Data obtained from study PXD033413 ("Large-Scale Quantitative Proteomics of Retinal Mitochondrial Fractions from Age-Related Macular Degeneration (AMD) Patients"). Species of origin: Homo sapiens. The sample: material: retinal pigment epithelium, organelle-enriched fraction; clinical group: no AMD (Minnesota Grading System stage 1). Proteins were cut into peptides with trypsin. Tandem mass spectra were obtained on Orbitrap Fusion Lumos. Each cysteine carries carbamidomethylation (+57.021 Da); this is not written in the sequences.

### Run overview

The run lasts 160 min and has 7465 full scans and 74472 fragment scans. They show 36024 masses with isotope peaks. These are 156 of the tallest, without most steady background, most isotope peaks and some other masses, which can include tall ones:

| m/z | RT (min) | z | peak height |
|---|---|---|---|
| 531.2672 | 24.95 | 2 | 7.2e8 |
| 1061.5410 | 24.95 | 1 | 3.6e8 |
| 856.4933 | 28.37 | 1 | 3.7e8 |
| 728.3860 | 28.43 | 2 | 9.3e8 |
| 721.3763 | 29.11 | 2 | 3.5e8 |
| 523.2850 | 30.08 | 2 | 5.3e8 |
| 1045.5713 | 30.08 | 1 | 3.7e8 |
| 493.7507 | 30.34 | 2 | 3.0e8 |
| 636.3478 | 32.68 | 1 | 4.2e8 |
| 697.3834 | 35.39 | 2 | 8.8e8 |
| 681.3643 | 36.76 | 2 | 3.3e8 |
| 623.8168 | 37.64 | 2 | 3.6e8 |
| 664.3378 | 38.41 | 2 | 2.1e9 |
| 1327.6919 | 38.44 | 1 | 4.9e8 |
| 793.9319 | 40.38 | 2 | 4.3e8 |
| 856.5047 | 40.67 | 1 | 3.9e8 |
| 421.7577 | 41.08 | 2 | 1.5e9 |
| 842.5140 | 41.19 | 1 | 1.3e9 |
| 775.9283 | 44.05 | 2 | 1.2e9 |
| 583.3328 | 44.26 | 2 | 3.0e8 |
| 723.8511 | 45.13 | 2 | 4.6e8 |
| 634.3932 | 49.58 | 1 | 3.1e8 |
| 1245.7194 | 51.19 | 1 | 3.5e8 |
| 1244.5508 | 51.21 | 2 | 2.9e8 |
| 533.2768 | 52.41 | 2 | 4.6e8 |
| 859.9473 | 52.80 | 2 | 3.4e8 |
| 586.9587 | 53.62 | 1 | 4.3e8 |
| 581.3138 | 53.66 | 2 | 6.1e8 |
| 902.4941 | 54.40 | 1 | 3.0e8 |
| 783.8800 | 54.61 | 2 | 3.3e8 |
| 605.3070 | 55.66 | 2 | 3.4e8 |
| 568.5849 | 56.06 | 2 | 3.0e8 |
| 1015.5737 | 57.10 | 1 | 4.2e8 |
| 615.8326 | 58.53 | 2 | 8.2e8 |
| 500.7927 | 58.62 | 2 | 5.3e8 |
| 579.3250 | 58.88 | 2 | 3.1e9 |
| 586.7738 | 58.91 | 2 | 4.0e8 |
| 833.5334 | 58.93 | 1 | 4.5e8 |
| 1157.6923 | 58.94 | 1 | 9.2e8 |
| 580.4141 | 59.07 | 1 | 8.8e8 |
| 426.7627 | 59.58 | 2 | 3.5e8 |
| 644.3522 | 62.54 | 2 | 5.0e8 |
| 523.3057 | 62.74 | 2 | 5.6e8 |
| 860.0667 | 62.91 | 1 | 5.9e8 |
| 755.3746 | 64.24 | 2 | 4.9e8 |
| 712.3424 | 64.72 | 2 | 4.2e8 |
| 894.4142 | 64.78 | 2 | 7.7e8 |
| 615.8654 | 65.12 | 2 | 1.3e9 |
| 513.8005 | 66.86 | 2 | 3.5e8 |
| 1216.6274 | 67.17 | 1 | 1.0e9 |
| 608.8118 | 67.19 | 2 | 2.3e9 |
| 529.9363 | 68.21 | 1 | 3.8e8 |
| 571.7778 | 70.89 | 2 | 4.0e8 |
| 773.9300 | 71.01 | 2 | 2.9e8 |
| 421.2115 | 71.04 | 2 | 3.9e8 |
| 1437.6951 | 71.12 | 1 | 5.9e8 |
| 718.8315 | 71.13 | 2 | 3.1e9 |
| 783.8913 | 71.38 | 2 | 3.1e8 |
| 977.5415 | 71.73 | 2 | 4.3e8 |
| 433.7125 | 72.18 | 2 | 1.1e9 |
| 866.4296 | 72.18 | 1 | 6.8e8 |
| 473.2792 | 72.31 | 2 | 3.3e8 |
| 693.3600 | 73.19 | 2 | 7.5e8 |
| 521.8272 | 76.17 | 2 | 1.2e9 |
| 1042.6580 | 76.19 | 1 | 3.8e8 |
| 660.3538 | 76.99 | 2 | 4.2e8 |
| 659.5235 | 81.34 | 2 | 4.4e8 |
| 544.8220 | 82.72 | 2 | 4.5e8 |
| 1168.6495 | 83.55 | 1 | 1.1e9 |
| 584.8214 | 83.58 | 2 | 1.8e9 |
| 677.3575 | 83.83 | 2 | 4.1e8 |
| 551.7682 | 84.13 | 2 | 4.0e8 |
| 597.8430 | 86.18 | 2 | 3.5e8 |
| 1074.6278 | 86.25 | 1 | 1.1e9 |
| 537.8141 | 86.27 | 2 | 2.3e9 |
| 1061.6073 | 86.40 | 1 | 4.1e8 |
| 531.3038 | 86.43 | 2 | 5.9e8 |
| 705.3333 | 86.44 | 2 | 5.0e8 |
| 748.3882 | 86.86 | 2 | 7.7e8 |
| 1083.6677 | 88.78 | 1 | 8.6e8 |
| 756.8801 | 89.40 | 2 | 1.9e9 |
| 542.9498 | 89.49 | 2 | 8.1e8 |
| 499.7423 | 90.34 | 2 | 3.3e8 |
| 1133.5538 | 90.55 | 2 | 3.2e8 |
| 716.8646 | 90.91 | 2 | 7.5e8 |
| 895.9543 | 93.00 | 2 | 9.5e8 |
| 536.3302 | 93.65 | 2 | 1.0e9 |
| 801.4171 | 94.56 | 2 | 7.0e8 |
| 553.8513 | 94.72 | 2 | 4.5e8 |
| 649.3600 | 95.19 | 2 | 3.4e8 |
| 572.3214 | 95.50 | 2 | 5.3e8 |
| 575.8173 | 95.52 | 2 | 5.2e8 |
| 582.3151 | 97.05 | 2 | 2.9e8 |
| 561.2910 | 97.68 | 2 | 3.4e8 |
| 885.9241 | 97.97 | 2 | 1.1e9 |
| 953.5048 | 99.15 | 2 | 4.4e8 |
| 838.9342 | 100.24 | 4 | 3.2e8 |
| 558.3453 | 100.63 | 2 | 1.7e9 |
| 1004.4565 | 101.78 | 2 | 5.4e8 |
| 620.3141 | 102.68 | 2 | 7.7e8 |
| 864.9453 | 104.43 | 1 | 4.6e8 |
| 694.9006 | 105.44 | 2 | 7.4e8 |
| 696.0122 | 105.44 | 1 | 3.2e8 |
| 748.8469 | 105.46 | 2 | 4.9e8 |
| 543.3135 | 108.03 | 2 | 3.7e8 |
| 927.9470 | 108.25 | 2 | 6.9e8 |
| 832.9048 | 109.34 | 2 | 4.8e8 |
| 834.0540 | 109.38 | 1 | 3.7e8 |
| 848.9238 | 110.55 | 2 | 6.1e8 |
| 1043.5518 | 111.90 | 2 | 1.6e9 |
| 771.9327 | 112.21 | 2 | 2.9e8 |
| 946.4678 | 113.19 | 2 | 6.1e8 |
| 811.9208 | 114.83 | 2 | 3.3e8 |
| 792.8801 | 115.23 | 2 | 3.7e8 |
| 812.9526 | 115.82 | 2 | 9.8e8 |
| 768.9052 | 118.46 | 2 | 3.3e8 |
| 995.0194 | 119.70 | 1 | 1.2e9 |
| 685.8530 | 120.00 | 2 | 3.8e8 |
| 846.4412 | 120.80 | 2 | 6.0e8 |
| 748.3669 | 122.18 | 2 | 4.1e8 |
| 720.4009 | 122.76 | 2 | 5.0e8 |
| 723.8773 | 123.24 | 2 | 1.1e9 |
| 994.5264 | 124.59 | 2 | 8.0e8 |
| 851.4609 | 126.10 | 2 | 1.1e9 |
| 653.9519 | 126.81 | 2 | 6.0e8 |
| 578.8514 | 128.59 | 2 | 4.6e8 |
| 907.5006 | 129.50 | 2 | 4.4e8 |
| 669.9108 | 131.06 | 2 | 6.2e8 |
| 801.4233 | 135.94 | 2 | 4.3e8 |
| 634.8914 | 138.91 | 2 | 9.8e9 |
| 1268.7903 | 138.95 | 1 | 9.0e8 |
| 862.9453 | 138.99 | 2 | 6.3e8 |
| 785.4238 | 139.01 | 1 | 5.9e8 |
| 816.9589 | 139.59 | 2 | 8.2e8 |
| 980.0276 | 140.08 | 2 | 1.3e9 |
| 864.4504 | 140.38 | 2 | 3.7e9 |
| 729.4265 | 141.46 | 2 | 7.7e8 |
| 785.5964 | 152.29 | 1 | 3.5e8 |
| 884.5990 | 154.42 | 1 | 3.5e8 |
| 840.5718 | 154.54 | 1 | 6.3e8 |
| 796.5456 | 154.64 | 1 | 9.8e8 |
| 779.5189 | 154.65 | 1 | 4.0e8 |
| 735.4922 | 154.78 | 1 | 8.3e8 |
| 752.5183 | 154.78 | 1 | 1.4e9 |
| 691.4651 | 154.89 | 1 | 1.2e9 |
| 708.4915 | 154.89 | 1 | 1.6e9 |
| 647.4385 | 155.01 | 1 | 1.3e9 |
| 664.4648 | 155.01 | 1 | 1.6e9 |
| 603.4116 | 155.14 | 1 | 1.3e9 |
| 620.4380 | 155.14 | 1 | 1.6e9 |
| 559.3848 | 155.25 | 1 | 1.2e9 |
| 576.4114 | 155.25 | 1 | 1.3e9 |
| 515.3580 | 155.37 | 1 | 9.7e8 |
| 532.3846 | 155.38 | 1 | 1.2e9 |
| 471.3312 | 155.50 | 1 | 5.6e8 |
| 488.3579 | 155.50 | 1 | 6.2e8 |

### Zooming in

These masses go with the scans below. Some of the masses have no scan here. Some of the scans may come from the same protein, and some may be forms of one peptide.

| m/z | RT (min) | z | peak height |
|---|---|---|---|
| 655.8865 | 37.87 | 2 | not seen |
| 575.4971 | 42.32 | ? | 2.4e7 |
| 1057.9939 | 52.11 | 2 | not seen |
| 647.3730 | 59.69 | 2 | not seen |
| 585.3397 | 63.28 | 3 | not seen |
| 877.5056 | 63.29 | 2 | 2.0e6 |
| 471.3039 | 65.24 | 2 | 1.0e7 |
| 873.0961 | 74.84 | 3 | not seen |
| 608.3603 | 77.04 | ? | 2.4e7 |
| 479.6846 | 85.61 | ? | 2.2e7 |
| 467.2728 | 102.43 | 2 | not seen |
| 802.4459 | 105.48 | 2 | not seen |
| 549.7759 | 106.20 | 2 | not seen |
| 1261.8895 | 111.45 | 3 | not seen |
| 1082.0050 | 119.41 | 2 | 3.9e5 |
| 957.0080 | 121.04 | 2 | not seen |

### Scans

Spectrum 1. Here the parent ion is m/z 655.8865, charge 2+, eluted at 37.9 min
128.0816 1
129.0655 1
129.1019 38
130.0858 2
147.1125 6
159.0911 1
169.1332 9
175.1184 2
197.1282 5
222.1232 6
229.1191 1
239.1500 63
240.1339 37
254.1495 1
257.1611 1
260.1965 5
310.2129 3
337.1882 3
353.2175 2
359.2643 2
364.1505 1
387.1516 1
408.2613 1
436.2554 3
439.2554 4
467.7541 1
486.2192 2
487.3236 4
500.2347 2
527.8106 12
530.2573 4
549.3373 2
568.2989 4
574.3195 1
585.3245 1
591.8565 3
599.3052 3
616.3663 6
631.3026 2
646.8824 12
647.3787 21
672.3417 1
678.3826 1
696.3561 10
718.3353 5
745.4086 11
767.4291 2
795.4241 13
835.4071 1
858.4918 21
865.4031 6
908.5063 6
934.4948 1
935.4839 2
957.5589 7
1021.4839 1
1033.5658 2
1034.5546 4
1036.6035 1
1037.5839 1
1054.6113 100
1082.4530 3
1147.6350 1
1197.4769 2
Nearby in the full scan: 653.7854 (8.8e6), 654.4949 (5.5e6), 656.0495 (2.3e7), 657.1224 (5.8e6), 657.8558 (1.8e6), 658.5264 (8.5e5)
Top candidate: QKPVLEEQVIK
Confidence: 0.99
Source protein: Kinectin (KTN1, Q86UP2)
Fragment assignments: 129.1019 y1-H2O; 130.0858 y1-NH3; 147.1125 y1; 169.1332 internal PV-CO; 197.1282 internal PV; 239.1500 b2-H2O; 240.1339 b2-NH3; 257.1611 b2; 260.1965 y2; 310.2129 internal PVL; 337.1882 b3-NH3; 359.2643 y3; 387.1516 internal EEQ; 436.2554 b4-NH3; 439.2554 internal PVLE; 467.7541 b8-H2O++; 486.2192 internal EEQV; 487.3236 y4; 500.2347 internal LEEQ; 527.8106 y9++; 549.3373 b5-NH3; 568.2989 internal PVLEE; 574.3195 b10-NH3++; 591.8565 y10++; 616.3663 y5; 646.8824 p-H2O++; 647.3787 p-NH3++; 678.3826 b6-NH3; 696.3561 internal PVLEEQ; 745.4086 y6; 858.4918 y7; 934.4948 b8-H2O; 935.4839 b8-NH3; 957.5589 y8; 1033.5658 b9-H2O; 1034.5546 b9-NH3; 1036.6035 y9-H2O; 1037.5839 y9-NH3; 1054.6113 y9; 1147.6350 b10-NH3

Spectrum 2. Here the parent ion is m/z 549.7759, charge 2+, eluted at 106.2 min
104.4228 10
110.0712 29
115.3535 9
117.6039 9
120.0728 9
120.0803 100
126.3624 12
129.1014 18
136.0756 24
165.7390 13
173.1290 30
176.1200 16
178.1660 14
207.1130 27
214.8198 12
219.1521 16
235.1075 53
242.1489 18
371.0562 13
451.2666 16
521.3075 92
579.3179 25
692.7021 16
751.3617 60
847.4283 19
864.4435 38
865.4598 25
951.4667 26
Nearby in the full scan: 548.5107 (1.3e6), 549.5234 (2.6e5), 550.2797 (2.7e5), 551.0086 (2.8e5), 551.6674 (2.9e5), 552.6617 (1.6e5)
Top candidate: FSLGDFGDLK
Confidence: 0.90
Source protein: Retinal guanylyl cyclase 2 (GUCY2F, P51841)
Fragment assignments: 120.0803 imm F; 129.1014 y1-H2O; 207.1130 a2; 235.1075 b2; 579.3179 y5; 751.3617 y7; 847.4283 y8-NH3; 864.4435 y8; 951.4667 y9

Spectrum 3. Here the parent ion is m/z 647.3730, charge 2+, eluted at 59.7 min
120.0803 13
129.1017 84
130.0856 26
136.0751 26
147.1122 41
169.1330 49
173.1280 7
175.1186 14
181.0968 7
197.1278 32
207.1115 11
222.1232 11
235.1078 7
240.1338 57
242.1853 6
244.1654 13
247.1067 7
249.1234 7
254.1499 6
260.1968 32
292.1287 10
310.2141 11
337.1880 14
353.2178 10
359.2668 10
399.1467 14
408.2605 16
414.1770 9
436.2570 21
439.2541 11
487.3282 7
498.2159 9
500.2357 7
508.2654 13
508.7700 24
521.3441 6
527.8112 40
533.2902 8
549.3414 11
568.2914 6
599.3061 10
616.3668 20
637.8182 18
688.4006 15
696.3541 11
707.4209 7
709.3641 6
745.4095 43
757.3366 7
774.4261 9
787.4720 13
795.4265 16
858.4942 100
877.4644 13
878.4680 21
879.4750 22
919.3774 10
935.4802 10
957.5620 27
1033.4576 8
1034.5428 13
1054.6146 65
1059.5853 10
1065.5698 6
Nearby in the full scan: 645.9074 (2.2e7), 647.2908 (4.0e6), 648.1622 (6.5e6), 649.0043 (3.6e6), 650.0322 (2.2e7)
Relative to scan 1, the neutral mass is about 17.03 Da lighter. Recurring here: that scan's y3, y4, y5, y6, y7, y8, y9 and y9++. Moved by the same mass: scan 1's b2 to 240.1338.
Top candidate: [-17.0265]-QKPVLEEQVIK
Confidence: 0.99
Source protein: Kinectin (KTN1, Q86UP2)
Fragment assignments: 129.1017 y1-H2O; 130.0856 y1-NH3; 147.1122 y1; 169.1330 internal PV-CO; 197.1278 internal PV; 222.1232 b2-H2O; 240.1338 b2; 242.1853 y2-H2O; 260.1968 y2; 310.2141 internal PVL; 337.1880 b3; 359.2668 y3; 408.2605 a4; 436.2570 b4; 439.2541 internal PVLE; 487.3282 y4; 500.2357 internal LEEQ; 508.7700 b9-H2O++; 521.3441 a5; 527.8112 y9++; 549.3414 b5; 616.3668 y5; 696.3541 internal PVLEEQ; 745.4095 y6; 858.4942 y7; 935.4802 b8; 957.5620 y8; 1034.5428 b9; 1054.6146 y9

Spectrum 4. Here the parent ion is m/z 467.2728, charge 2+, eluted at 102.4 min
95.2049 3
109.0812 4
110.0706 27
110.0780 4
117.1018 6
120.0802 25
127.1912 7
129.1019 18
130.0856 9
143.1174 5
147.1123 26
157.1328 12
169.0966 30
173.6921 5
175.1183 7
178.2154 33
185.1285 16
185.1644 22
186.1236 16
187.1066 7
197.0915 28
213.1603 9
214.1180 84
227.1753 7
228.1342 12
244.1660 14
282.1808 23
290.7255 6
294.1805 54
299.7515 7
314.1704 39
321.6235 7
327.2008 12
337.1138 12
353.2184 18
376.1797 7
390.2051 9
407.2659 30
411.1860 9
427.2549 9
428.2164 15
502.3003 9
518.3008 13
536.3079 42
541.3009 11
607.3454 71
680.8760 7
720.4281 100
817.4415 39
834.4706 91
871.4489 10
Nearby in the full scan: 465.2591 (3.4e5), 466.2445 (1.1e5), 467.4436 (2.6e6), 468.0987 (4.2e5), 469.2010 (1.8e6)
Top candidate: VNLAELFK
Confidence: 0.99
Source protein: Peroxiredoxin-5, mitochondrial (PRDX5, P30044)
Fragment assignments: 120.0802 imm F; 129.1019 y1-H2O; 130.0856 y1-NH3; 147.1123 y1; 157.1328 internal LA-CO; 185.1285 internal LA; 186.1236 a2; 197.0915 b2-NH3; 214.1180 b2; 228.1342 internal NL; 294.1805 y2; 314.1704 internal LAE; 327.2008 b3; 407.2659 y3; 427.2549 internal LAEL; 428.2164 internal NLAE; 518.3008 y4-H2O; 536.3079 y4; 607.3454 y5; 720.4281 y6; 817.4415 y7-NH3; 834.4706 y7

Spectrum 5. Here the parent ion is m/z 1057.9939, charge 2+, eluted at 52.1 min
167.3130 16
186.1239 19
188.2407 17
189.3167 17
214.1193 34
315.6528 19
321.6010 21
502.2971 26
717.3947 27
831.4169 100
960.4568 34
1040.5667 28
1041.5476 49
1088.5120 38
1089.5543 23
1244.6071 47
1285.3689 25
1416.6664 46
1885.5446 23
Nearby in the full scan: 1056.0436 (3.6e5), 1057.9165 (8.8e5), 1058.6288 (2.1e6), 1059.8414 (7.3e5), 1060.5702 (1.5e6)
Top candidate: NVASGGGGVGDGVQEPTTGNWR
Confidence: 0.90
Source protein: Dynamin-1-like protein (DNM1L, O00429)
Fragment assignments: 186.1239 a2; 214.1193 b2; 831.4169 y7; 960.4568 y8; 1088.5120 y9; 1244.6071 y11; 1416.6664 y13

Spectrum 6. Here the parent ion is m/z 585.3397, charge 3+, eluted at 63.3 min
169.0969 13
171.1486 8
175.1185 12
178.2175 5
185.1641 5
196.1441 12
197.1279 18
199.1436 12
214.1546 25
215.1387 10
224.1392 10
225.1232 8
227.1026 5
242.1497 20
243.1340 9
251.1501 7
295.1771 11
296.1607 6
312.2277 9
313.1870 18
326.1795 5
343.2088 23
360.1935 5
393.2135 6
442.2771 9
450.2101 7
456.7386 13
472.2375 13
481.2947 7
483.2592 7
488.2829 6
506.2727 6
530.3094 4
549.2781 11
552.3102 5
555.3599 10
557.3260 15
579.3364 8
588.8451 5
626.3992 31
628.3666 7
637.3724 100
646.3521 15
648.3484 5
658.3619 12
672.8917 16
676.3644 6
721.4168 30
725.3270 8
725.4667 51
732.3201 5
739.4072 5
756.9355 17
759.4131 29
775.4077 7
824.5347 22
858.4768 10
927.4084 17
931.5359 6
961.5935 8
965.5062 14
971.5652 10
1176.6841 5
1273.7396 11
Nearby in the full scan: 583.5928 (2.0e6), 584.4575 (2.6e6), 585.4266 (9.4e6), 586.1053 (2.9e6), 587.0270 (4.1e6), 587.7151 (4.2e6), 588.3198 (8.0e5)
Top candidate: QLAPAPGGTHVVALVPAR
Confidence: 0.99
Source protein: WD repeat-containing protein 81 (WDR81, Q562E7)
Fragment assignments: 169.0969 internal AP; 171.1486 internal VV-CO; 175.1185 y1; 197.1279 internal VP; 199.1436 internal VV; 214.1546 a2; 224.1392 b2-H2O; 225.1232 b2-NH3; 242.1497 b2; 295.1771 b3-H2O; 296.1607 b3-NH3; 313.1870 b3; 326.1795 y3-NH3; 343.2088 y3; 393.2135 b4-NH3; 442.2771 y4; 450.2101 internal PGGTH; 456.7386 b10-H2O++; 506.2727 b11-H2O++; 549.2781 internal PGGTHV; 555.3599 y5; 579.3364 p-H2O+++; 588.8451 y12++; 626.3992 y6; 628.3666 y13-H2O++; 637.3724 y13++; 672.8917 y14++; 721.4168 y15++; 725.4667 y7; 756.9355 y16++; 775.4077 b9-H2O; 824.5347 y8; 961.5935 y9; 1176.6841 y12; 1273.7396 y13

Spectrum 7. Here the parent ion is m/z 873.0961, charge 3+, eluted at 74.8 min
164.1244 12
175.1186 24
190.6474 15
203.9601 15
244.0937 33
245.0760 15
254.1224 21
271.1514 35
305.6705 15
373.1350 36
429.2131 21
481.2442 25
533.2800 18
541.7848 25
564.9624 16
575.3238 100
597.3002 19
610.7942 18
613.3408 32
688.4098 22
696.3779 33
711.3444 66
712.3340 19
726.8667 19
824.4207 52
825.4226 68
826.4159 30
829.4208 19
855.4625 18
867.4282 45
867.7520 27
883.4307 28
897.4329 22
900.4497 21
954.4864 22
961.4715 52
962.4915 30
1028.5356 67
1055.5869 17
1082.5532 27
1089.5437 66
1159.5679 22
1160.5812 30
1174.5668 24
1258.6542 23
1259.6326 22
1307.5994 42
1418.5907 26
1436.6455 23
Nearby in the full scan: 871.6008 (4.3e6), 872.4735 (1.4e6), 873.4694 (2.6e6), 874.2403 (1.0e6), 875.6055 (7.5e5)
Top candidate: NRPGSALEKEVESMGAHLNAYSTR
Confidence: 0.99
Source protein: Cytochrome b-c1 complex subunit 1, mitochondrial (UQCRC1, P31930)
Fragment assignments: 175.1186 y1; 254.1224 b2-NH3; 271.1514 b2; 481.2442 y8++; 533.2800 b10-NH3++; 541.7848 b10++; 597.3002 y5; 610.7942 y11++; 696.3779 b7; 711.3444 y6; 824.4207 y7; 825.4226 b8; 867.4282 p-NH3+++; 897.4329 b17++; 961.4715 y8; 1082.5532 b10; 1089.5437 y10; 1307.5994 y12; 1436.6455 y13

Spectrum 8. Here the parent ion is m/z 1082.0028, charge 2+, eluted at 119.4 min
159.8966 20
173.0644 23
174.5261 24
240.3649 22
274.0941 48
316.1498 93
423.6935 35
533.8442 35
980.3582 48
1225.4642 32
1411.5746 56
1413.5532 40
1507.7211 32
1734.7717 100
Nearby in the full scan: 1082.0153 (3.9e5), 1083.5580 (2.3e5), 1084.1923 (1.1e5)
Top candidate: TDVIPLLSVNMGGEQCGGCR
Confidence: 0.90
Source protein: Pleckstrin homology domain-containing family M member 2 (PLEKHM2, Q8IWE5)
Fragment assignments: 316.1498 b3; 980.3582 y9; 1225.4642 y11; 1411.5746 y13; 1734.7717 y16

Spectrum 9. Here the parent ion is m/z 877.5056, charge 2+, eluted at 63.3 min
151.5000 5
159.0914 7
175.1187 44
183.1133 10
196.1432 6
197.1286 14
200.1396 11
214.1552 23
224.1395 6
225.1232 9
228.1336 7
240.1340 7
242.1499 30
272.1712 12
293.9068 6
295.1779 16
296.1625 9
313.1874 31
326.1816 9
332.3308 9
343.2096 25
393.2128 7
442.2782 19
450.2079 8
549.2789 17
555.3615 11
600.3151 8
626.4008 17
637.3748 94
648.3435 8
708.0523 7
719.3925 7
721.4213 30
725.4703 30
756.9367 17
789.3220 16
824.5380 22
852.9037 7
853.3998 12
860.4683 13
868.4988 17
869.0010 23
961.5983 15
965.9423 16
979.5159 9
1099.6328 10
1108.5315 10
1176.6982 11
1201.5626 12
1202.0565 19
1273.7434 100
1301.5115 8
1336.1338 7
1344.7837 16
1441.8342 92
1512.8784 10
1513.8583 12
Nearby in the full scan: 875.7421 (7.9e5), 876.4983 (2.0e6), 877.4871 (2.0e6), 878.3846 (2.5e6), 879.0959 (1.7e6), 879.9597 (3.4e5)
Same neutral mass as scan 6, at another charge and at about the same time. The peaks in common include scan 6's y7, y8, y9, y12, y13, y13++, y15++ and y16++.
Top candidate: QLAPAPGGTHVVALVPAR
Confidence: 0.99
Source protein: WD repeat-containing protein 81 (WDR81, Q562E7)
Fragment assignments: 175.1187 y1; 197.1286 internal VP; 214.1552 a2; 224.1395 b2-H2O; 225.1232 b2-NH3; 240.1340 internal APA; 242.1499 b2; 295.1779 b3-H2O; 296.1625 b3-NH3; 313.1874 b3; 326.1816 y3-NH3; 343.2096 y3; 393.2128 b4-NH3; 442.2782 y4; 450.2079 internal PGGTH; 549.2789 internal PGGTHV; 555.3615 y5; 626.4008 y6; 637.3748 y13++; 721.4213 y15++; 725.4703 y7; 756.9367 y16++; 824.5380 y8; 868.4988 p-H2O++; 869.0010 p-NH3++; 961.5983 y9; 1176.6982 y12; 1273.7434 y13; 1344.7837 y14; 1441.8342 y15; 1512.8784 y16

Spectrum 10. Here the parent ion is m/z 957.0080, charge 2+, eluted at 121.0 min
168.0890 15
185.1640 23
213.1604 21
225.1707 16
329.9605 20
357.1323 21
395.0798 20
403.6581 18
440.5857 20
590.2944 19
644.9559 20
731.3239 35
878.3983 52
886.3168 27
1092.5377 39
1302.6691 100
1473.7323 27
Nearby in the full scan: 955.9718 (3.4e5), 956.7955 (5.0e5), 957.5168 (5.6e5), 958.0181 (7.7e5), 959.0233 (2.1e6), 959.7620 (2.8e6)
Top candidate: LVINGNPITIFQERDPS
Confidence: 0.90
Source protein: Glyceraldehyde-3-phosphate dehydrogenase (GAPDH, P04406)
Fragment assignments: 185.1640 a2; 213.1604 b2; 731.3239 y6; 878.3983 y7; 1092.5377 y9; 1302.6691 y11; 1473.7323 y13

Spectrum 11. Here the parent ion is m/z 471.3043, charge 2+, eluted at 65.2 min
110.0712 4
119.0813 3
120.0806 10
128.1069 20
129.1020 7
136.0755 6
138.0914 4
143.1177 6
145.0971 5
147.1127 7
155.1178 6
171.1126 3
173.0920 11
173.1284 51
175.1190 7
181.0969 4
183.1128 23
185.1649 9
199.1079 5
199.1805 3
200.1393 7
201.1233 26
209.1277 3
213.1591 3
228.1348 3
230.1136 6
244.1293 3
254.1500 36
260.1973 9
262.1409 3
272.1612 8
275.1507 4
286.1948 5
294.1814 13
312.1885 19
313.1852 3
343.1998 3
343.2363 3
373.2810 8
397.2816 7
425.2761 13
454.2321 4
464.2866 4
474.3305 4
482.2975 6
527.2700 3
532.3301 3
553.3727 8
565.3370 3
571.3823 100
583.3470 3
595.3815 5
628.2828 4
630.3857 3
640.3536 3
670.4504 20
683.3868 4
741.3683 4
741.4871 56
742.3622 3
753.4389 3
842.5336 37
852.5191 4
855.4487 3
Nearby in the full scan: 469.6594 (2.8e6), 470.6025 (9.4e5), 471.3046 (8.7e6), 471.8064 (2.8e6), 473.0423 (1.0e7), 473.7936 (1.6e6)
Top candidate: VTAVPTLLK
Confidence: 0.99
Source protein: Thioredoxin domain-containing protein 17 (TXNDC17, Q9BRA2)
Fragment assignments: 129.1020 y1-H2O; 143.1177 internal AV-CO; 145.0971 internal TA-CO; 147.1127 y1; 171.1126 internal AV; 173.0920 internal TA; 173.1284 a2; 181.0969 internal PT-H2O; 183.1128 b2-H2O; 199.1079 internal PT; 201.1233 b2; 254.1500 b3-H2O; 260.1973 y2; 272.1612 b3; 286.1948 y5++; 373.2810 y3; 425.2761 internal PTLL; 474.3305 y4; 553.3727 y5-H2O; 571.3823 y5; 670.4504 y6; 741.4871 y7; 842.5336 y8

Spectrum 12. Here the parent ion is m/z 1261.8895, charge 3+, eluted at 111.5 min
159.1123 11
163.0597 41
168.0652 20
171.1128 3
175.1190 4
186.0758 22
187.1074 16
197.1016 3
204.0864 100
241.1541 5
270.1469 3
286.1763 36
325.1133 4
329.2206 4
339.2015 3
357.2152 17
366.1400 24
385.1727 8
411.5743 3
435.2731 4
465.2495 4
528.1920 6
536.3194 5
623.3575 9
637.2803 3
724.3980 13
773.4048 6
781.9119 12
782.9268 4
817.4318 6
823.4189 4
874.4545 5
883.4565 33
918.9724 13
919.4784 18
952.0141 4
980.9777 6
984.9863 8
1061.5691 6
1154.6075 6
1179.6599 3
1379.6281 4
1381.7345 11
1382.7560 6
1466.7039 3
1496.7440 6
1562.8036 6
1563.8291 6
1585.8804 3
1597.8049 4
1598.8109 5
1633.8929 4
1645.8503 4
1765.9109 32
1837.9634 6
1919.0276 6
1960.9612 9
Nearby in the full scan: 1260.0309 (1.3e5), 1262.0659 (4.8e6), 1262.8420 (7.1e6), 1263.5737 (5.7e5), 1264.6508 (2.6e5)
Top candidate: no peptide assigned

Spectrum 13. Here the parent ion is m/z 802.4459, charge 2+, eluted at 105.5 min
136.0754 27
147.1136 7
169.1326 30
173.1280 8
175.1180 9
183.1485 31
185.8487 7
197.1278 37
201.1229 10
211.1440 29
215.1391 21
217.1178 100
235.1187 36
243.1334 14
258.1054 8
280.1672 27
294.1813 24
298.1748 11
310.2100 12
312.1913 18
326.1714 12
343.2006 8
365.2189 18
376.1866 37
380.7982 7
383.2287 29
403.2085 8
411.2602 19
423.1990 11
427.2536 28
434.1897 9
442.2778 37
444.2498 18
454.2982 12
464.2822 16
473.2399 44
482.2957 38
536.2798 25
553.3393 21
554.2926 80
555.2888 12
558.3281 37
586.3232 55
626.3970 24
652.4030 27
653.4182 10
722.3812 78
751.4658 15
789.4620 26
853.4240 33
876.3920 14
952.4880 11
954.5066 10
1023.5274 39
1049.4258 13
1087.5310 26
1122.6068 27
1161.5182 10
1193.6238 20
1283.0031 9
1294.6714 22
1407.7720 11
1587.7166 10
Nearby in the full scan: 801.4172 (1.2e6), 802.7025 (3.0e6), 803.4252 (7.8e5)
Top candidate: VPLTAVAVMPAPHTSI
Confidence: 0.99
Source protein: WD repeat-containing protein 81 (WDR81, Q562E7)
Fragment assignments: 169.1326 a2; 197.1278 b2; 201.1229 y2-H2O; 294.1813 internal PLT-H2O; 310.2100 b3; 312.1913 internal PLT; 383.2287 internal PLTA; 403.2085 internal PAPH; 411.2602 b4; 423.1990 internal PHTS; 454.2982 a5; 464.2822 b5-H2O; 482.2957 b5; 536.2798 y5-H2O; 554.2926 y5; 652.4030 b7; 722.3812 y7; 751.4658 b8; 853.4240 y8; 952.4880 y9; 1023.5274 y10; 1122.6068 y11; 1193.6238 y12; 1294.6714 y13; 1407.7720 y14

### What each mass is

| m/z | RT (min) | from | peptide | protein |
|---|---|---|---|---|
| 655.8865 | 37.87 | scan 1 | QKPVLEEQVIK | KTN1 |
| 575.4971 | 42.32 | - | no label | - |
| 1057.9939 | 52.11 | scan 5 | NVASGGGGVGDGVQEPTTGNWR | DNM1L |
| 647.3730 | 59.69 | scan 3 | [-17.0265]-QKPVLEEQVIK | KTN1 |
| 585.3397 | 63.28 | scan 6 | QLAPAPGGTHVVALVPAR | WDR81 |
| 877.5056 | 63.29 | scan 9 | QLAPAPGGTHVVALVPAR | WDR81 |
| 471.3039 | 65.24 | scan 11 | VTAVPTLLK | TXNDC17 |
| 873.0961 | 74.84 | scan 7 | NRPGSALEKEVESMGAHLNAYSTR | UQCRC1 |
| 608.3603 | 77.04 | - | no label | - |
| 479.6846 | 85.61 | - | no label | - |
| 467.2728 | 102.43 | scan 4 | VNLAELFK | PRDX5 |
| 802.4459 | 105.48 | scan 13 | VPLTAVAVMPAPHTSI | WDR81 |
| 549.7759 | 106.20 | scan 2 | FSLGDFGDLK | GUCY2F |
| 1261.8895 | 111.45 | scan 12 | no label | - |
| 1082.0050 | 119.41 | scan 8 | TDVIPLLSVNMGGEQCGGCR | PLEKHM2 |
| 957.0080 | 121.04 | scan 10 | LVINGNPITIFQERDPS | GAPDH |

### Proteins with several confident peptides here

- Scans 6, 9 and 13: 2 peptides of WD repeat-containing protein 81 (WDR81, Q562E7). These scans cover residues 44-61 and 1740-1755 of its 1941 residues.